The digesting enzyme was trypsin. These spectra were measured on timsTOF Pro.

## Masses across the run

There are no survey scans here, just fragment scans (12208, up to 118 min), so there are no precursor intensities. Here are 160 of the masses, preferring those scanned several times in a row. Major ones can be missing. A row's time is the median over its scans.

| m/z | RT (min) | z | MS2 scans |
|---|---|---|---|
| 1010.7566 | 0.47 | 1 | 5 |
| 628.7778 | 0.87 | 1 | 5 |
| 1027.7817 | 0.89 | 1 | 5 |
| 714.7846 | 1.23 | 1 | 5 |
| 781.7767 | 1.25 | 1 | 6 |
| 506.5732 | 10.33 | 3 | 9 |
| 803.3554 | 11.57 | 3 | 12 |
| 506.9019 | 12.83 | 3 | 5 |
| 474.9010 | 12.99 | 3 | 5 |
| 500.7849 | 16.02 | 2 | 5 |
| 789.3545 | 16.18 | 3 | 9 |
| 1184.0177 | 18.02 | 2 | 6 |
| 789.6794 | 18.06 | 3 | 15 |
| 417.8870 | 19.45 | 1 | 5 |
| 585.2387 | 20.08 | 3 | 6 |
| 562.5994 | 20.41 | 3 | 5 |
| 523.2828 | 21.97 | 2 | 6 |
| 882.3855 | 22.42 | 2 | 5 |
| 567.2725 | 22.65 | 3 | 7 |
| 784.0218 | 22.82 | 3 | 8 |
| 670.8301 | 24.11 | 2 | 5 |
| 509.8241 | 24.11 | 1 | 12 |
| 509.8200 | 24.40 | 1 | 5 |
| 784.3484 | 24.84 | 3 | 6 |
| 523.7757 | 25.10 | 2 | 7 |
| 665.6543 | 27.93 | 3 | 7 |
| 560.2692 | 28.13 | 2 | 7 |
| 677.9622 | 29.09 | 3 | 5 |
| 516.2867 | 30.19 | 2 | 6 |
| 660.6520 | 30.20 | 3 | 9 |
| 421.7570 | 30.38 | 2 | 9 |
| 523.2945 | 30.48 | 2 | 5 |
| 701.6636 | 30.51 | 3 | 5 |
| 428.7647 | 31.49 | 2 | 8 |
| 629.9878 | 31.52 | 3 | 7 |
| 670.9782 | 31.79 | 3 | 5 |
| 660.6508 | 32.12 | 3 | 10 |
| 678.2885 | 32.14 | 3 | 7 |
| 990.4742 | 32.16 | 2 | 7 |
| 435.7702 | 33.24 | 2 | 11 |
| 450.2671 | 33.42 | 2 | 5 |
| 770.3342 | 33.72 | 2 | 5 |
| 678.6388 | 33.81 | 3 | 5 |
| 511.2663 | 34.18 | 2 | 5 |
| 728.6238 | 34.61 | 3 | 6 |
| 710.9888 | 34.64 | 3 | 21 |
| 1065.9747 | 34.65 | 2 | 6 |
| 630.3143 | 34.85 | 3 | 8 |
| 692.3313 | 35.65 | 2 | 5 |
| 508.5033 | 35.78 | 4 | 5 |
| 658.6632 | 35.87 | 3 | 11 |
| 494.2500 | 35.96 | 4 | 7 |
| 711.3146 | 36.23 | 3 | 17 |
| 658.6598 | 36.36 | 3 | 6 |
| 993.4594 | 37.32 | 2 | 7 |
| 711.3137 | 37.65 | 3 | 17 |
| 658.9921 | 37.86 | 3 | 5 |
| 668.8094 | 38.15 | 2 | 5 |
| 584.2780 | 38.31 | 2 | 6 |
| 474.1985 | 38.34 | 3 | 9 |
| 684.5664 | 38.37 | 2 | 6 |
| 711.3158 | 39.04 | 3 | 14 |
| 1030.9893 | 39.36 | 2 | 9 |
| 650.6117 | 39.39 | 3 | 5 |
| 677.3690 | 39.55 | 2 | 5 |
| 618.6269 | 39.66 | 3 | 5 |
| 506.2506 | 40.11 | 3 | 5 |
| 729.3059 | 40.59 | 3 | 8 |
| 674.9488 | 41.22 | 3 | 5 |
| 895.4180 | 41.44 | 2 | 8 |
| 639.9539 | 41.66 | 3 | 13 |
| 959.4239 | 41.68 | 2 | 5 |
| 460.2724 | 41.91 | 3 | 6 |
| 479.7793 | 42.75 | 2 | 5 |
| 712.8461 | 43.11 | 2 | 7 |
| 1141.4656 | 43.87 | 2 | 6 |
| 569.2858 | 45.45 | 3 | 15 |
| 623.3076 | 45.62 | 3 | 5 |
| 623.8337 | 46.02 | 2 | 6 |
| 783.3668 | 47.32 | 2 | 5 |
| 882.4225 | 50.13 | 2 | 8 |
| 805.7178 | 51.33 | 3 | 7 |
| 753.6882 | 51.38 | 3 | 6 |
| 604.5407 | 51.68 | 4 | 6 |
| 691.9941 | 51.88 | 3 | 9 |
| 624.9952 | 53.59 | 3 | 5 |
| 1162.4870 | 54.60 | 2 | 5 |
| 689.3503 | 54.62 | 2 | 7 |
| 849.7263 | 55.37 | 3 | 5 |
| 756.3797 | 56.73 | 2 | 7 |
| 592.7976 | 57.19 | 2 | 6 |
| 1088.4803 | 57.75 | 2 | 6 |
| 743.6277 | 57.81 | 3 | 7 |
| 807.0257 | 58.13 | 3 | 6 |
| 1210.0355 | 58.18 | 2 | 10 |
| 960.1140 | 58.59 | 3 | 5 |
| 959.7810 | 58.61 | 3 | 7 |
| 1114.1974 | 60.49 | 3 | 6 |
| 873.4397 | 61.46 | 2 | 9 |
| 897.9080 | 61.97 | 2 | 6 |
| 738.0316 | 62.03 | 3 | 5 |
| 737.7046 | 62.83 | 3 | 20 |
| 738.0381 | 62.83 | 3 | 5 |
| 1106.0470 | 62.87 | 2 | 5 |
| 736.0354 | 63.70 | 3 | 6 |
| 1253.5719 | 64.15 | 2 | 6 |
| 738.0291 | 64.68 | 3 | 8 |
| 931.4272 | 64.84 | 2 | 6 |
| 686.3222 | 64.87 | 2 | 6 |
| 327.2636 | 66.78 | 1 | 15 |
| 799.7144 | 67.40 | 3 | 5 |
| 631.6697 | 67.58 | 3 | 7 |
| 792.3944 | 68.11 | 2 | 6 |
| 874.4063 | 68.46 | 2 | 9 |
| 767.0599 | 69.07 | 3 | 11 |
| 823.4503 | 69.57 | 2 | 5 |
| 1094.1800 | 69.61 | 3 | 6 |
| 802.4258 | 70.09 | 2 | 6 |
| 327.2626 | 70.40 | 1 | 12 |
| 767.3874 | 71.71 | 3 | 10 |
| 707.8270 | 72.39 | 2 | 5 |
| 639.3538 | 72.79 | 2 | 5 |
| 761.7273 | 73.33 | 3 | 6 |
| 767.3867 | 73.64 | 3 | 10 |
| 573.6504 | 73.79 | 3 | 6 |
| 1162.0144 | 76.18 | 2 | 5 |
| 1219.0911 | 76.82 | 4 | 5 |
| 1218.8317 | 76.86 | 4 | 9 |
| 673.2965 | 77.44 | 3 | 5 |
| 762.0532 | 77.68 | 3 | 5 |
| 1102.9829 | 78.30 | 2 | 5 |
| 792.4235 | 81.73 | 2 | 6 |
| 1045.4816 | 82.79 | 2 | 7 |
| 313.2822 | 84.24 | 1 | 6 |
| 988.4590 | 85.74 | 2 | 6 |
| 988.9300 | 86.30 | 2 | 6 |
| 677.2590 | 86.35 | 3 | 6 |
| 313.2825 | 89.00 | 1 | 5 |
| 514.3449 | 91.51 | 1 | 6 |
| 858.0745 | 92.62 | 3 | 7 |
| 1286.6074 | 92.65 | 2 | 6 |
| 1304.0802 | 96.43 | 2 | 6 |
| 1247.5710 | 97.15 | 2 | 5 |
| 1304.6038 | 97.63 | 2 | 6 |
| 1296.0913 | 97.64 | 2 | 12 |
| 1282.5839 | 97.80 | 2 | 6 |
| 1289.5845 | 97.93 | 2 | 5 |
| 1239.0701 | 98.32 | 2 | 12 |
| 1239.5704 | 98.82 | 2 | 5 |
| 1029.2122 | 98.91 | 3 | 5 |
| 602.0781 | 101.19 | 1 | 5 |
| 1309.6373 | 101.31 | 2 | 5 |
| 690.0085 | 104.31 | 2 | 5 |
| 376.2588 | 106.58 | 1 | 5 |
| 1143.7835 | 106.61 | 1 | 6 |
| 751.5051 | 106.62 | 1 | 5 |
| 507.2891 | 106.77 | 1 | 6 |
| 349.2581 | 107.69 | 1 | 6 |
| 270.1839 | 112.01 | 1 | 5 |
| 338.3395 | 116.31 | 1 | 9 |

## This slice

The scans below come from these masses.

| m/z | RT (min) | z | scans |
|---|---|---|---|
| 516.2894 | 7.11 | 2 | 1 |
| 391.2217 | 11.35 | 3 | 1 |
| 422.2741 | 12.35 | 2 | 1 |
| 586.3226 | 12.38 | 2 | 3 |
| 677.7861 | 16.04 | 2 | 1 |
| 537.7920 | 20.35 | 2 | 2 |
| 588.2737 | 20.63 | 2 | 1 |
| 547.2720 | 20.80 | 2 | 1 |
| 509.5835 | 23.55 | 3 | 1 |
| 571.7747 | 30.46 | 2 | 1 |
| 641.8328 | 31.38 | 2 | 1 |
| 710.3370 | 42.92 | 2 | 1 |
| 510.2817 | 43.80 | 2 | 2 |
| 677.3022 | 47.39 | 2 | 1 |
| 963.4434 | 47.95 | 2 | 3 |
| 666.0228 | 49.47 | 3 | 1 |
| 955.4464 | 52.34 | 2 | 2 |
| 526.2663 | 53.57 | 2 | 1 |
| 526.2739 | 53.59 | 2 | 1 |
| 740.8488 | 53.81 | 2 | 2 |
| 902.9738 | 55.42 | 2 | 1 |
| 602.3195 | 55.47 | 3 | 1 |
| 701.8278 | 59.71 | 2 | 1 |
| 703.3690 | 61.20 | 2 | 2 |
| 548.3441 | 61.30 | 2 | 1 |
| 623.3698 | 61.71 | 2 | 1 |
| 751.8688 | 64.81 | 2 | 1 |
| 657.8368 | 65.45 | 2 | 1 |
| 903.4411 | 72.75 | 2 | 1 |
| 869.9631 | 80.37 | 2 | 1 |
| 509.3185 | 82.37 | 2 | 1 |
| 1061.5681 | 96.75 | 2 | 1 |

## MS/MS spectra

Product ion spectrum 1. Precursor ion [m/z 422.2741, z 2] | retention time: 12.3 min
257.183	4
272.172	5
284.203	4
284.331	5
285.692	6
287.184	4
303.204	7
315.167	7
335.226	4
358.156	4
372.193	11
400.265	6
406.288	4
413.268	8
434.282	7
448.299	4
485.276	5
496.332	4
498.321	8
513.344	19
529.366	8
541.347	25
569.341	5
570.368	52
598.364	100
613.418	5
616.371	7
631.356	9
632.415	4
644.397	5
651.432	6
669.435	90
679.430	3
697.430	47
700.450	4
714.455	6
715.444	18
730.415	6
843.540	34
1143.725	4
Fragment matches: 303.204: y3; 529.366: y5; 541.347: b5; 598.364: b6; 697.430: b7; 679.430: b7-H2O; 287.184: a3; 570.368: a6; 669.435: a7; 413.268: p-H2O^2; 843.540: p
Hits:
* GTRLLGVK (prob. 55%)

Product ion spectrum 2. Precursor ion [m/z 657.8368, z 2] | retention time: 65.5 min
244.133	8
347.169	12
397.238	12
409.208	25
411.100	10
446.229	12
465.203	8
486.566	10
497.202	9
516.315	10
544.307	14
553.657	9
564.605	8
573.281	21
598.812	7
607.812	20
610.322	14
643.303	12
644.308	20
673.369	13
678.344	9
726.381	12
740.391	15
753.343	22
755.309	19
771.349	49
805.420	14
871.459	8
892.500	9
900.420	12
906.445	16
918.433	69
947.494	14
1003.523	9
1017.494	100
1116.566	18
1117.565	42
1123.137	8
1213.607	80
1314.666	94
Fragment matches: 409.208: y3; 643.303: y5; 771.349: y6; 918.433: y7; 1017.494: y8; 1116.566: y9; 1213.607: y10; 397.238: b4; 544.307: b5; 244.133: y2-H2O; 753.343: y6-H2O; 900.420: y7-H2O; 598.812: y10-NH3^2; 726.381: b7-NH3; 516.315: a5; 1314.666: p; 347.169: FQA internal; 497.202: AYFD internal
Hits:
* TPVVFQAYFDK (prob. 99%)

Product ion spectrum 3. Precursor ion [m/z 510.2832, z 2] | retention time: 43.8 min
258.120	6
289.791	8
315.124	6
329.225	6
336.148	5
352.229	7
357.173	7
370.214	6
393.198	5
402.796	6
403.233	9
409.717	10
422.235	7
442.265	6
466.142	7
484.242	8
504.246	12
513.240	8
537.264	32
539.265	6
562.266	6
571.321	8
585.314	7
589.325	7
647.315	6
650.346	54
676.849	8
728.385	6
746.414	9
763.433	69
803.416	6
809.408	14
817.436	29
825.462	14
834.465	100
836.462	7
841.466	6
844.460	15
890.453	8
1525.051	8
Fragment matches: 422.235: y3; 537.264: y4; 650.346: y5; 763.433: y6; 834.465: y7; 370.214: b4; 746.414: y6-NH3; 817.436: y7-NH3; 357.173: LDQ internal; 504.246: LDQF internal
Hits:
* GQAILDQFK (prob. 99%)

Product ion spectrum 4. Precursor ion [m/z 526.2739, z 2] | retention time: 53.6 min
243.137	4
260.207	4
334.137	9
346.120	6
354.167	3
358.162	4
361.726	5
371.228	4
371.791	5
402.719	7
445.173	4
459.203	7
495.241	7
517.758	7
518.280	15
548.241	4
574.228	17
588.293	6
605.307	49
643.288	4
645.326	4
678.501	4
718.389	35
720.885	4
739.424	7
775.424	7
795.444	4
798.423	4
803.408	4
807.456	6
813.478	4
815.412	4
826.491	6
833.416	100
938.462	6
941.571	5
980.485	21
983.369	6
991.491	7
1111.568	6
Fragment matches: 518.280: y4; 605.307: y5; 718.389: y6; 833.416: y7; 980.485: y8; 334.137: b3; 371.228: y3-H2O; 815.412: y7-H2O; 346.120: SEE internal; 459.203: LSEE internal
Hits:
* AFDLSEELK (prob. 90%)

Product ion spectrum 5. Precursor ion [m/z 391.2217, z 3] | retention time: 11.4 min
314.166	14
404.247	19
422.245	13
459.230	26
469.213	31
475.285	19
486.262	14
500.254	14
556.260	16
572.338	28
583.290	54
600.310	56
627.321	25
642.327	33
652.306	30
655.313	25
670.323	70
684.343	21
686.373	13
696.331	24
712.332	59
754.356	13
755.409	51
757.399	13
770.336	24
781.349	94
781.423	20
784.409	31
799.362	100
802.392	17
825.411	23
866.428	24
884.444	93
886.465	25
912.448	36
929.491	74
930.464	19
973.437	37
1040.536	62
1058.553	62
Fragment matches: 404.247: y4; 475.285: y5; 572.338: y6; 686.373: y7; 1058.553: y10; 486.262: b4; 600.310: b5; 825.411: b8; 912.448: b9; 1040.536: y10-H2O
Hits:
* IESRNPAGSIK (prob. 98%)

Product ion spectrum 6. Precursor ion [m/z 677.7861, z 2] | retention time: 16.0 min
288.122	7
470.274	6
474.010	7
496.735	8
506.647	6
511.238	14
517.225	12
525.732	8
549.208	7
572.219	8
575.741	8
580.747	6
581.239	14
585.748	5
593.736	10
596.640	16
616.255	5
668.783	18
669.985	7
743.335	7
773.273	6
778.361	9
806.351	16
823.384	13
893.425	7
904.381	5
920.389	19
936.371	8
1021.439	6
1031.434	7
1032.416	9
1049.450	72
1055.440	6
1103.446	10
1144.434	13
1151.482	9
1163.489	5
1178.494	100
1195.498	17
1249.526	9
Fragment matches: 549.208: y5; 1049.450: b8; 1178.494: b9; 1249.526: b10; 288.122: y3-H2O; 1031.434: b8-H2O; 1032.416: b8-NH3; 580.747: b9-H2O^2; 581.239: b9-NH3^2; 616.255: b10-H2O^2; 668.783: p-H2O^2
Hits:
* LERYDENEEAS (prob. 90%)

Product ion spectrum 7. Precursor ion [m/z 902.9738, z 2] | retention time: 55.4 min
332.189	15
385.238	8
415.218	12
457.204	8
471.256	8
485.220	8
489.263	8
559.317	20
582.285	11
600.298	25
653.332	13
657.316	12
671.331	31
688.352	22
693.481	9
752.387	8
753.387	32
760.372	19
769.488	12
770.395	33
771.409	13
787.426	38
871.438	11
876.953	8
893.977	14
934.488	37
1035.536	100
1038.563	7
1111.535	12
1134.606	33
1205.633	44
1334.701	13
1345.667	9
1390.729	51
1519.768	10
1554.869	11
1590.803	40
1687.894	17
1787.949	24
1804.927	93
Fragment matches: 332.189: y3; 559.317: y5; 688.352: y6; 787.426: y7; 934.488: y8; 1035.536: y9; 1134.606: y10; 1205.633: y11; 1390.729: y13; 1519.768: y14; 760.372: y14^2; 1590.803: y15; 415.218: b4; 600.298: b6; 671.331: b7; 770.395: b8; 871.438: b9; 1345.667: b13; 582.285: b6-H2O; 653.332: b7-H2O; 752.387: b8-H2O; 753.387: b8-NH3; 893.977: p-H2O^2; 1804.927: p
Hits:
* TLAEGQAVTFVEVQGQK (prob. 99%)

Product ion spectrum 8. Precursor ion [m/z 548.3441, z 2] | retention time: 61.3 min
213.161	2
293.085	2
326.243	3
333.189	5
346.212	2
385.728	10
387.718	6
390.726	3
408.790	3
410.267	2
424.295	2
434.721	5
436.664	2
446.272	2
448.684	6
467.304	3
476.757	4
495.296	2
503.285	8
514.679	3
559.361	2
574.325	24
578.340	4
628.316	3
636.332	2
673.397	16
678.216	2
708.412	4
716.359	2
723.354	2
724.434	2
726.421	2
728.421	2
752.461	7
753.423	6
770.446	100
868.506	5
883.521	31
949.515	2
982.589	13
Fragment matches: 333.189: y3; 446.272: y4; 503.285: y5; 574.325: y6; 673.397: y7; 770.446: y8; 385.728: y8^2; 883.521: y9; 982.589: y10; 213.161: b2; 326.243: b3; 753.423: y8-NH3
Hits:
* IVIPVAGLGTR (prob. 99%)

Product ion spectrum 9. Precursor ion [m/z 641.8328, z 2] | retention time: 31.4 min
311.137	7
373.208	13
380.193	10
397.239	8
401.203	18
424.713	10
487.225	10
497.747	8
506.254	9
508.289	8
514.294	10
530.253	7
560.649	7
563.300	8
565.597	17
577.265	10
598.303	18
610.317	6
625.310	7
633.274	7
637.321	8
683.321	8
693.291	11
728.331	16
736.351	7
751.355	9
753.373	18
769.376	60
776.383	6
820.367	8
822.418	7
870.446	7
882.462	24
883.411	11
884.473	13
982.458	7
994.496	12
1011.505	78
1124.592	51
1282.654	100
Fragment matches: 769.376: y6; 882.462: y7; 1011.505: y8; 506.254: y8^2; 1124.592: y9; 401.203: b4; 514.294: b5; 508.289: y4-H2O; 637.321: y5-H2O; 751.355: y6-H2O; 994.496: y8-NH3; 497.747: y8-NH3^2; 610.317: b6-H2O; 982.458: b9-NH3; 373.208: a4; 1282.654: p; 380.193: ELH internal
Hits:
* SAIELNEELHK (prob. 90%)

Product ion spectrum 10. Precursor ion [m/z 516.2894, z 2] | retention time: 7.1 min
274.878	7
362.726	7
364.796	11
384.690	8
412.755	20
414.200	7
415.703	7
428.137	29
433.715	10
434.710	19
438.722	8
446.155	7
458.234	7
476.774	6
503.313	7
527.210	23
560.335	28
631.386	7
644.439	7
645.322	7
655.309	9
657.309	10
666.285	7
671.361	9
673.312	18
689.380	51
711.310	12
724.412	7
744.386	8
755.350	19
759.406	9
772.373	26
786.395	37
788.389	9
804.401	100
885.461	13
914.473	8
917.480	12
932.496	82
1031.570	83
Fragment matches: 503.313: y5; 560.335: y6; 689.380: y7; 804.401: y8; 932.496: y9; 673.312: b7; 772.373: b8; 885.461: b9; 671.361: y7-H2O; 786.395: y8-H2O; 458.234: y9-NH3^2; 755.350: b8-NH3; 744.386: a8; 1031.570: p
Hits:
* VKDEGGSVLK (prob. 99%)

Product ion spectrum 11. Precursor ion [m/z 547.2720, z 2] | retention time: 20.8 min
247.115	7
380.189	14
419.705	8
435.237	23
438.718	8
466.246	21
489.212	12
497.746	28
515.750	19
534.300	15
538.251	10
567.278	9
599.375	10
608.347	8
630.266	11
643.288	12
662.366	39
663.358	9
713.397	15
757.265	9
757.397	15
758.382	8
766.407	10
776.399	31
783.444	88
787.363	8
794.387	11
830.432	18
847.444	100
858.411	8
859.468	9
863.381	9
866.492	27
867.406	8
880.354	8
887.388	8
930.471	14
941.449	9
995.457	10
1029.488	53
Fragment matches: 435.237: y3; 534.300: y4; 662.366: y5; 776.399: y6; 847.444: y7; 497.746: y8^2; 247.115: b2; 380.189: y6-NH3^2; 783.444: y7-CH4SO; 830.432: y7-NH3; 489.212: NQVM[+15.9949] internal
Hits:
* VM[+15.9949]ANQVM[+15.9949]LR (prob. 99%)

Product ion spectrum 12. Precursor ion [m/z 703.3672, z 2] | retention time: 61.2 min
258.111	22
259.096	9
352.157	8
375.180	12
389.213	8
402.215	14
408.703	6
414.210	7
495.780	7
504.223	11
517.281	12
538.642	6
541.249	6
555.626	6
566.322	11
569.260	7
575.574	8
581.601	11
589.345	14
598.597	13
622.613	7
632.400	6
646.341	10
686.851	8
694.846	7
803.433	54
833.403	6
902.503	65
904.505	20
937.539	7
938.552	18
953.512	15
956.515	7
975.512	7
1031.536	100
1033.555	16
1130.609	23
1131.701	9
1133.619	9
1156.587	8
Fragment matches: none
Hits: not identified

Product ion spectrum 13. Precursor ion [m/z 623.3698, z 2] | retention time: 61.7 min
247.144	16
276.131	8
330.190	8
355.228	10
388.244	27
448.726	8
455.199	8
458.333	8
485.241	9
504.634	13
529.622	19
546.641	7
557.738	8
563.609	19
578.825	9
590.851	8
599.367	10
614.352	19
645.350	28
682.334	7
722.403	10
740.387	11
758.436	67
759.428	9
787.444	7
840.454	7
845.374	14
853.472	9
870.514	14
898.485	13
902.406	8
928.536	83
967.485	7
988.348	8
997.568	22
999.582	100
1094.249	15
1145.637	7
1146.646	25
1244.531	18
Fragment matches: 645.350: y6; 758.436: y7; 928.536: y9; 999.582: y10; 1146.646: y11; 247.144: b2; 840.454: b8-H2O; 614.352: p-H2O^2; 276.131: FAG internal
Hits:
* VFAGLLEQGAIK (prob. 90%)

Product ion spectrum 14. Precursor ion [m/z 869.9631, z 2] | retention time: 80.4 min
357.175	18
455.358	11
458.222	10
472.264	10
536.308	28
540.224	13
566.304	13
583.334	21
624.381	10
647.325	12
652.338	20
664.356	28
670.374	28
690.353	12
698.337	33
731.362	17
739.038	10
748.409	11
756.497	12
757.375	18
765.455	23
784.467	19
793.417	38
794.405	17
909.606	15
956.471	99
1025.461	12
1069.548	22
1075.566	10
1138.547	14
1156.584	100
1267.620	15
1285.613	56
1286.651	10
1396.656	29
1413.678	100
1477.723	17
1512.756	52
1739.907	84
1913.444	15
Fragment matches: 536.308: y4; 664.356: y5; 793.417: y6; 956.471: y7; 1069.548: y8; 1156.584: y9; 1285.613: y10; 1413.678: y11; 1512.756: y12; 583.334: b5; 670.374: b6; 1075.566: b9; 1267.620: y10-H2O; 1396.656: y11-NH3; 698.337: y11-H2O^2; 765.455: b7-H2O; 357.175: VQE internal; 458.222: QESI internal
Hits:
* LLVQESIYEQFIEK (prob. 99%)

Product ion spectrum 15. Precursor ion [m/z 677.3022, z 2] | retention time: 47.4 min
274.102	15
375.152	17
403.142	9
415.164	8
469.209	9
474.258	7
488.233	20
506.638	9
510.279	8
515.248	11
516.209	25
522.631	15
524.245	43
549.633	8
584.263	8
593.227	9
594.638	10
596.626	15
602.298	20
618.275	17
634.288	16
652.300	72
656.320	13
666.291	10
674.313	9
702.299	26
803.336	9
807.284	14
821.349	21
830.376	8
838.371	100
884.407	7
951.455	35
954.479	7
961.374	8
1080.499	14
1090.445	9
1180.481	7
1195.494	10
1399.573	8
Fragment matches: 524.245: y4; 652.300: y5; 838.371: y6; 951.455: y7; 1080.499: y8; 274.102: b3; 403.142: b4; 702.299: b6; 830.376: b7; 634.288: y5-H2O; 821.349: y6-NH3; 618.275: y10-NH3^2; 1090.445: b9-H2O; 593.227: WQYD internal
Hits:
* TGDELWQYDAR (prob. 99%)

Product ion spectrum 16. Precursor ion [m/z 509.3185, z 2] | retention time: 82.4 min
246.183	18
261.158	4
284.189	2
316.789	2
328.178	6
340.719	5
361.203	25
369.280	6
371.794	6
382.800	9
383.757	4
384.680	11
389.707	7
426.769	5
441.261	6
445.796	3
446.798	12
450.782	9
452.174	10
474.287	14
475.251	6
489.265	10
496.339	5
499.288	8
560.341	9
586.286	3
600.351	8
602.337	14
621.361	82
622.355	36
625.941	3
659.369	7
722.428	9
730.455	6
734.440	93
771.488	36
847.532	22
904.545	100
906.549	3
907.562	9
Fragment matches: 246.183: y2; 361.203: y3; 474.287: y4; 621.361: y5; 734.440: y6; 847.532: y7; 904.545: y8; 261.158: IF internal; 475.251: FLDV internal; 489.265: IFLD internal
Hits:
* LGLIFLDVK (prob. 99%)

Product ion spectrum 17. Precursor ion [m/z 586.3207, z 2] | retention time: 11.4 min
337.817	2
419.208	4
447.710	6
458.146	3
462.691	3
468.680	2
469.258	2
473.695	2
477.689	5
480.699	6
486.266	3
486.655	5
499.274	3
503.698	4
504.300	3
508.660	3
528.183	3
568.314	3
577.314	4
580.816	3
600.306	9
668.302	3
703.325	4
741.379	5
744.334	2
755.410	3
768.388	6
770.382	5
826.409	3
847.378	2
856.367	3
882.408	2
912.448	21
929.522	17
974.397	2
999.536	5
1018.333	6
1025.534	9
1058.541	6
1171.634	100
The same neutral mass as scan 5, at another charge and at about the same time. Shared peaks include scan 5's b4, b5, b9 and y10.
Fragment matches: 929.522: y9; 1058.541: y10; 486.266: b4; 600.306: b5; 768.388: b7; 912.448: b9; 1025.534: b10; 577.314: p-H2O^2; 1171.634: p
Hits:
* IESRNPAGSIK (prob. 99%)

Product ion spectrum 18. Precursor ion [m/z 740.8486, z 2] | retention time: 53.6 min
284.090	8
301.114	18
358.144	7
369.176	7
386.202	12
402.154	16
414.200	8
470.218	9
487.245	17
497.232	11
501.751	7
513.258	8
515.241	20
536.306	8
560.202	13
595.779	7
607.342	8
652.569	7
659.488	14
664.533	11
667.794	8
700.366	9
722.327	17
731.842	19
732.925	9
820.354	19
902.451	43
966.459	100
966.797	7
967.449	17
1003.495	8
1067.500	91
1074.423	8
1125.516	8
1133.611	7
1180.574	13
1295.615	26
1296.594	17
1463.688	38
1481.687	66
Fragment matches: 536.306: y4; 607.342: y5; 966.459: y8; 1067.500: y9; 1180.574: y10; 1295.615: y11; 301.114: b3; 414.200: b4; 515.241: b5; 1074.423: b10; 284.090: b3-NH3; 497.232: b5-H2O; 386.202: a4; 731.842: p-H2O^2; 560.202: PM[+15.9949]DAE internal
Hits:
* GQDLTPM[+15.9949]DAEFLK (prob. 99%)

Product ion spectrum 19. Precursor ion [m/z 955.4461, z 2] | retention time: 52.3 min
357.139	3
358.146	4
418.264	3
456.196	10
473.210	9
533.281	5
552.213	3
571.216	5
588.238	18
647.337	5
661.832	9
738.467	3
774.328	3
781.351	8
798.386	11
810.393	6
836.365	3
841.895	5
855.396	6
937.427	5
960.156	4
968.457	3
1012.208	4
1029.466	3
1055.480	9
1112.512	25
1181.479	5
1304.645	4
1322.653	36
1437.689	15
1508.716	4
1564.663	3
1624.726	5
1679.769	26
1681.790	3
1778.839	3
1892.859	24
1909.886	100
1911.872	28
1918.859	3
Fragment matches: 418.264: y4; 533.281: y5; 647.337: y6; 810.393: y7; 968.457: y9; 1055.480: y10; 1112.512: y11; 1322.653: y13; 661.832: y13^2; 1437.689: y14; 1508.716: y15; 1679.769: y17; 1778.839: y18; 473.210: b5; 588.238: b6; 798.386: b8; 855.396: b9; 1029.466: b11; 1304.645: y13-H2O; 456.196: b5-NH3; 571.216: b6-NH3; 781.351: b8-NH3; 1909.886: p
Hits:
* MVGNADPIGSSAYNDALSK (prob. 99%)

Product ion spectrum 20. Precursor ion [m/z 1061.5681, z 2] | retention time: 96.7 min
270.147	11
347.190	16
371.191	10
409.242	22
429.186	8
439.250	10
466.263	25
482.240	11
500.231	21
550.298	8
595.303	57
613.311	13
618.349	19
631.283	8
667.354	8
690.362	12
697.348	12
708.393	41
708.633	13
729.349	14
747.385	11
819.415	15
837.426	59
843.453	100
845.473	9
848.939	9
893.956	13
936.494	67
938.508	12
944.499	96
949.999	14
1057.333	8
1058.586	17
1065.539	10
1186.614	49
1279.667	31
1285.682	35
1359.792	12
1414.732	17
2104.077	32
Fragment matches: 347.190: y3; 618.349: y6; 843.453: y8; 944.499: y9; 1186.614: y11; 1285.682: y12; 1414.732: y13; 409.242: b4; 466.263: b5; 595.303: b6; 708.393: b7; 837.426: b8; 936.494: b9; 1065.539: b10; 1279.667: b12; 848.939: y16-NH3^2; 819.415: b8-H2O; 371.191: LAGE internal
Hits:
* [-17.0265]-QLLAGELEVELTPQGTLAEK (prob. 99%)

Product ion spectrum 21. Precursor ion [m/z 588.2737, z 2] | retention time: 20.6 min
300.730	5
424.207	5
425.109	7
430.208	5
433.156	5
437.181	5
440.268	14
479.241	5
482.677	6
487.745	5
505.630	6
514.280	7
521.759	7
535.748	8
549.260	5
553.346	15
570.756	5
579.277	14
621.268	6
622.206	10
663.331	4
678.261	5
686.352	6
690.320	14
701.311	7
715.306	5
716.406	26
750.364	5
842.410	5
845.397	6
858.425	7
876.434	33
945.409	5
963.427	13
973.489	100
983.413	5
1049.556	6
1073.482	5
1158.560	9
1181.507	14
Fragment matches: 440.268: y4; 553.346: y5; 716.406: y6; 876.434: y7; 973.489: y8; 430.208: y7-NH3^2; 521.759: y9-H2O^2; 579.277: p-H2O^2; 437.181: C[+57.0215]YI internal
Hits:
* DSPC[+57.0215]YIGVHK (prob. 99%)

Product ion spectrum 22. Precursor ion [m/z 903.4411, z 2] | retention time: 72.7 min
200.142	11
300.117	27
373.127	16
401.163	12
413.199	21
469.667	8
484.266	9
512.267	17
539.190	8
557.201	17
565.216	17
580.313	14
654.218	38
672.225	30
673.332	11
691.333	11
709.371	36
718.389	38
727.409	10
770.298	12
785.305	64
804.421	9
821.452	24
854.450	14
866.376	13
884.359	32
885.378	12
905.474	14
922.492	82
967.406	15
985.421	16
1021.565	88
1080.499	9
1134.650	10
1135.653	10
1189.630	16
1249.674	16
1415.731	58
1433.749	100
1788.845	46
Fragment matches: 580.313: y5; 821.452: y7; 922.492: y8; 1021.565: y9; 1134.650: y10; 1249.674: y11; 1433.749: y13; 557.201: b5; 672.225: b6; 785.305: b7; 985.421: b9; 691.333: y6-NH3; 804.421: y7-NH3; 905.474: y8-NH3; 1415.731: y13-H2O; 539.190: b5-H2O; 654.218: b6-H2O; 866.376: b8-H2O; 967.406: b9-H2O; 1080.499: b10-H2O; 300.117: PSD internal; 401.163: TPSD internal; 413.199: PSDL internal; 512.267: PSDLV internal; 1135.653: y10 isotope
Hits:
* C[+57.0215]Q[-17.0265]TPSDLVTLQQAYAK (prob. 40%)

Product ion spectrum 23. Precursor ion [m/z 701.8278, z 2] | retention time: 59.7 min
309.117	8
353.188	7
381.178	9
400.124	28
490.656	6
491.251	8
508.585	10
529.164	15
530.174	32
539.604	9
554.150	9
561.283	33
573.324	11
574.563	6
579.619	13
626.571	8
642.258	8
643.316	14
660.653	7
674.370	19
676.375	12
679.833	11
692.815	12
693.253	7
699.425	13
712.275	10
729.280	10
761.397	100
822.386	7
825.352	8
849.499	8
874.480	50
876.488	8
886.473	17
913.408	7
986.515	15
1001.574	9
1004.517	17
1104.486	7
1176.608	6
Fragment matches: 561.283: y5; 674.370: y6; 761.397: y7; 874.480: y8; 400.124: b3; 529.164: b4; 642.258: b5; 729.280: b6; 913.408: b8; 692.815: p-H2O^2
Hits:
* [-17.0265]-QC[+57.0215]QELSIADVEK (prob. 99%)

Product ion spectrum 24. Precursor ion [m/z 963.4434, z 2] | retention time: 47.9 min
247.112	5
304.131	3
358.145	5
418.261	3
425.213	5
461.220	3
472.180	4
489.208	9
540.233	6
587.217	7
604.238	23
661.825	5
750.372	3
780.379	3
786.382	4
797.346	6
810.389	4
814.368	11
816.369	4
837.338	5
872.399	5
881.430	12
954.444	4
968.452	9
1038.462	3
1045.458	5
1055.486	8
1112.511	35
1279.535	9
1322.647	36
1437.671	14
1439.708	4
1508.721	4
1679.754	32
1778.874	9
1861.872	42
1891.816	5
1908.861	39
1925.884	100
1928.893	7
Compared with scan 19, this peptide measures about 15.99 Da heavier. Recurring here: scan 19's y10, y11, y13, y13^2, y14, y15, y17 and y18. Moved by the same mass: scan 19's b5 to 489.208, b6 to 604.238, b8 to 814.368, b11 to 1045.458.
Fragment matches: 418.261: y4; 810.389: y7; 881.430: y8; 968.452: y9; 1055.486: y10; 1112.511: y11; 1322.647: y13; 661.825: y13^2; 1437.671: y14; 1508.721: y15; 1679.754: y17; 1778.874: y18; 247.112: b2; 304.131: b3; 489.208: b5; 604.238: b6; 814.368: b8; 1045.458: b11; 1279.535: b13; 1038.462: y10-NH3; 425.213: b5-CH4SO; 472.180: b5-NH3; 540.233: b6-CH4SO; 587.217: b6-NH3; 750.372: b8-CH4SO; 797.346: b8-NH3; 954.444: p-H2O^2; 1925.884: p
Hits:
* M[+15.9949]VGNADPIGSSAYNDALSK (prob. 99%)

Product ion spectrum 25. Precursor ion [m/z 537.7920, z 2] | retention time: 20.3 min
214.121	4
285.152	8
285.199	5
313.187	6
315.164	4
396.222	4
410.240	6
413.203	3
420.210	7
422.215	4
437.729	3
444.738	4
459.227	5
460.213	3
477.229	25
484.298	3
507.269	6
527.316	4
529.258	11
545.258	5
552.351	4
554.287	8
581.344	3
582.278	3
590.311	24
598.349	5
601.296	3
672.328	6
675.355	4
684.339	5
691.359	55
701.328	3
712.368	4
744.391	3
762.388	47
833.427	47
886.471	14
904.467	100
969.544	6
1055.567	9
Fragment matches: 420.210: y4; 477.229: y5; 590.311: y6; 691.359: y7; 762.388: y8; 833.427: y9; 904.467: y10; 313.187: b4; 598.349: b7; 459.227: y5-H2O; 744.391: y8-H2O; 886.471: y10-H2O; 315.164: AAAT internal
Hits:
* AVAAATLGDASK (prob. 99%)

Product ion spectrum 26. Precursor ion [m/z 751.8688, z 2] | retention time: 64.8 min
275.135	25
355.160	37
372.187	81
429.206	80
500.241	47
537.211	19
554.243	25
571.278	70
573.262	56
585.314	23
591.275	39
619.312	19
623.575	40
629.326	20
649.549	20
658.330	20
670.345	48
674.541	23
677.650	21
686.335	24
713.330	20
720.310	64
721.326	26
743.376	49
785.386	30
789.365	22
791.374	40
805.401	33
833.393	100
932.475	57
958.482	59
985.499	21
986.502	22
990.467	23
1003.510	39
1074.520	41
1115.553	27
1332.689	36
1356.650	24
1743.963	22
Fragment matches: 275.135: y2; 372.187: y3; 429.206: y4; 500.241: y5; 571.278: y6; 670.345: y7; 591.275: b6; 720.310: b7; 833.393: b8; 932.475: b9; 1003.510: b10; 1074.520: b11; 1356.650: b14; 355.160: y3-NH3; 554.243: y6-NH3; 573.262: b6-H2O; 985.499: b10-H2O; 805.401: a8; 743.376: p-NH3^2; 986.502: b10-H2O isotope
Hits:
* FSGVAEEIVAAGPQQ (prob. 99%)

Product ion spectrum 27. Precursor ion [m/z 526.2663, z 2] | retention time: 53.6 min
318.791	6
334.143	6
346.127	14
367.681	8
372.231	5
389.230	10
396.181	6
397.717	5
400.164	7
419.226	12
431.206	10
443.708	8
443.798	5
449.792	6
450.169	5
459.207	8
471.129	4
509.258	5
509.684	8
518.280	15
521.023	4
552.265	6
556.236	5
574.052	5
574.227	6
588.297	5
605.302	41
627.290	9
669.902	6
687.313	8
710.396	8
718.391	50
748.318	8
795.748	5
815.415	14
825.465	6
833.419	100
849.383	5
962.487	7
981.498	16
Same precursor as scan 4 and at about the same time. Shared peaks include that scan's b3, y4, y5, y6 and y7.
Fragment matches: 389.230: y3; 518.280: y4; 605.302: y5; 718.391: y6; 833.419: y7; 334.143: b3; 815.415: y7-H2O; 962.487: y8-H2O; 459.207: LSEE internal
Hits:
* AFDLSEELK (prob. 99%)

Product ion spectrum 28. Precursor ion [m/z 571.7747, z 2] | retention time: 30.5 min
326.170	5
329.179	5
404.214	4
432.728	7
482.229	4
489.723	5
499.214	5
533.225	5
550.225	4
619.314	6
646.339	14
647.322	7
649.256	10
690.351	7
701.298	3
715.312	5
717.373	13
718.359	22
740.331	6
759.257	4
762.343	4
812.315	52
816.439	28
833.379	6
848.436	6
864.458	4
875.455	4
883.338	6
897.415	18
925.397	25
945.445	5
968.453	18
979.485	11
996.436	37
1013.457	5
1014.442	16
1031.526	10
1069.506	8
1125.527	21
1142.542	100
Fragment matches: 864.458: y7; 432.728: y7^2; 979.485: y8; 550.225: b4; 812.315: b6; 925.397: b7; 996.436: b8; 489.723: b8-H2O^2; 1142.542: p
Hits:
* YDDRFDLAK (prob. 99%)

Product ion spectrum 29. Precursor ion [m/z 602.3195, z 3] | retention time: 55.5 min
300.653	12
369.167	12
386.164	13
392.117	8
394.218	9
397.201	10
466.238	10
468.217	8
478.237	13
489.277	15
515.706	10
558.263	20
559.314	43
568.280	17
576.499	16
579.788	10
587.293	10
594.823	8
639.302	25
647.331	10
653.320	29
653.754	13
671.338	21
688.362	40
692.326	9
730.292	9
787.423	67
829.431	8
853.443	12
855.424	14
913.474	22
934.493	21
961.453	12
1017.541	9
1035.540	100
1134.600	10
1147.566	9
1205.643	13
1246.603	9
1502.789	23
The same neutral mass as scan 7, at another charge and at about the same time. The peaks in common include scan 7's b7, y5, y6, y7, y8, y9, y10 and y11.
Fragment matches: 559.314: y5; 688.362: y6; 787.423: y7; 394.218: y7^2; 934.493: y8; 1035.540: y9; 1134.600: y10; 1205.643: y11; 671.338: b7; 1246.603: b12; 1017.541: y9-H2O; 594.823: y11-NH3^2; 397.201: b4-H2O; 653.320: b7-H2O; 853.443: b9-H2O; 386.164: AEGQ internal
Hits:
* TLAEGQAVTFVEVQGQK (prob. 90%)

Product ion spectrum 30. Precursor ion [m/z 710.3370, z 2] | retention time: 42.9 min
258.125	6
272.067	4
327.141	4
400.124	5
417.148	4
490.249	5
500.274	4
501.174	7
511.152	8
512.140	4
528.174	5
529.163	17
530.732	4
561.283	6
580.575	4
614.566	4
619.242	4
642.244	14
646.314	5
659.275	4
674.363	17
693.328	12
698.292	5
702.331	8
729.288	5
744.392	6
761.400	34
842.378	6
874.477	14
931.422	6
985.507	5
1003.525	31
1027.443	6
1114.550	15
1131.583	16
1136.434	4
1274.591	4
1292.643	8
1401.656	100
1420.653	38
Compared with scan 23, the neutral mass is about 17.02 Da heavier. Recurring here: that scan's y5, y6, y7 and y8. Moved by the same mass: that scan's b3 to 417.148, b5 to 659.275.
Fragment matches: 490.249: y4; 561.283: y5; 674.363: y6; 761.400: y7; 874.477: y8; 1003.525: y9; 1131.583: y10; 646.314: y11^2; 417.148: b3; 659.275: b5; 985.507: y9-H2O; 1114.550: y10-NH3; 1274.591: y11-NH3; 272.067: b2-NH3; 400.124: b3-NH3; 528.174: b4-H2O; 529.163: b4-NH3; 642.244: b5-NH3; 729.288: b6-NH3; 842.378: b7-NH3; 1027.443: b9-H2O
Hits:
* QC[+57.0215]QELSIADVEK (prob. 99%)

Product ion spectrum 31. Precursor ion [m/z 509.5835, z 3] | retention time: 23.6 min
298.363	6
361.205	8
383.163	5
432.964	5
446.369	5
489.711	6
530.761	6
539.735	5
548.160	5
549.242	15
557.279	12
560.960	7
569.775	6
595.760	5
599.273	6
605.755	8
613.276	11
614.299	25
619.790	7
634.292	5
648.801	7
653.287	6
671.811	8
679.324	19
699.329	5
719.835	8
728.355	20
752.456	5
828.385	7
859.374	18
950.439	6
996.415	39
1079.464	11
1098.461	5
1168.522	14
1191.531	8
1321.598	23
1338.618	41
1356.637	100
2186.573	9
Fragment matches: 361.205: y3; 557.279: y9^2; 614.299: y10^2; 1356.637: y11; 728.355: y12^2; 859.374: b7; 634.292: b11^2; 1338.618: y11-H2O; 719.835: y12-NH3^2
Hits:
* AVENREC[+57.0215]GLHTQL (prob. 99%)

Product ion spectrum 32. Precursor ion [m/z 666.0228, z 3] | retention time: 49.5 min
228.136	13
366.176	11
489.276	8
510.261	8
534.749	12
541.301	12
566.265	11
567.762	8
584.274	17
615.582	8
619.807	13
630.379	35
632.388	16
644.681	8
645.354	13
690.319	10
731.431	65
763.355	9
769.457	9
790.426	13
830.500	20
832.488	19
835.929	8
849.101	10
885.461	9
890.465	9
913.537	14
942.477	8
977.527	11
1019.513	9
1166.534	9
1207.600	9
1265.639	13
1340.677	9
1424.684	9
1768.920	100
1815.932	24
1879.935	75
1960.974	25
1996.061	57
Fragment matches: 630.379: y6; 731.431: y7; 830.500: y8; 977.527: y9; 489.276: y9^2; 1207.600: y11; 1768.920: y16; 228.136: b2; 890.465: b8; 1019.513: b9; 510.261: b9^2; 1166.534: b10; 1265.639: b11; 913.537: y9-CH4SO; 1879.935: y17-NH3; 644.681: p-CH4SO^3; 366.176: VEH internal
Hits:
* VQVEHPVTEM[+15.9949]VTGVDIVK (prob. 90%)

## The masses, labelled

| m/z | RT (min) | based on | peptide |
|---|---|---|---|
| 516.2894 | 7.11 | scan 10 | VKDEGGSVLK |
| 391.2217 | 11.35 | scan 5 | IESRNPAGSIK |
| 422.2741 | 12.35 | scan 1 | GTRLLGVK (uncertain) |
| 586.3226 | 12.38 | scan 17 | IESRNPAGSIK |
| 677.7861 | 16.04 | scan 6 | LERYDENEEAS |
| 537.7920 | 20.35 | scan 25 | AVAAATLGDASK |
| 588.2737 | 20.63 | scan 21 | DSPC[+57.0215]YIGVHK |
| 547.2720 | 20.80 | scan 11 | VM[+15.9949]ANQVM[+15.9949]LR |
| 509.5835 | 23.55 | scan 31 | AVENREC[+57.0215]GLHTQL |
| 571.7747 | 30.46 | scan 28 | YDDRFDLAK |
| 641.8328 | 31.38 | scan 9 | SAIELNEELHK |
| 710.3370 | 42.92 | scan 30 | QC[+57.0215]QELSIADVEK |
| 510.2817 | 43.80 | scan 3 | GQAILDQFK |
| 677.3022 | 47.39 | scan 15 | TGDELWQYDAR |
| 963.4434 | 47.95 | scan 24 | M[+15.9949]VGNADPIGSSAYNDALSK |
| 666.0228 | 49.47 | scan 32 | VQVEHPVTEM[+15.9949]VTGVDIVK |
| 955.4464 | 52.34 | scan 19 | MVGNADPIGSSAYNDALSK |
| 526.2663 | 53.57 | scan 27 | AFDLSEELK |
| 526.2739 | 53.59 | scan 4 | AFDLSEELK |
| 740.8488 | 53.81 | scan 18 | GQDLTPM[+15.9949]DAEFLK |
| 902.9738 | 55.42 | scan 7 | TLAEGQAVTFVEVQGQK |
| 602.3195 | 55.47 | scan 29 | TLAEGQAVTFVEVQGQK |
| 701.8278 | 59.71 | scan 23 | [-17.0265]-QC[+57.0215]QELSIADVEK |
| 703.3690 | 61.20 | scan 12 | unassigned |
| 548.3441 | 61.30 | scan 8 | IVIPVAGLGTR |
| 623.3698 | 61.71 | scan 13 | VFAGLLEQGAIK |
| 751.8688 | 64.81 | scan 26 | FSGVAEEIVAAGPQQ |
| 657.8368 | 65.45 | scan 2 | TPVVFQAYFDK |
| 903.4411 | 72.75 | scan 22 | C[+57.0215]Q[-17.0265]TPSDLVTLQQAYAK (only a guess) |
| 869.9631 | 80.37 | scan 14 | LLVQESIYEQFIEK |
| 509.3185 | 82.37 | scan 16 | LGLIFLDVK |
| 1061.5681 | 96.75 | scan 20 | [-17.0265]-QLLAGELEVELTPQGTLAEK |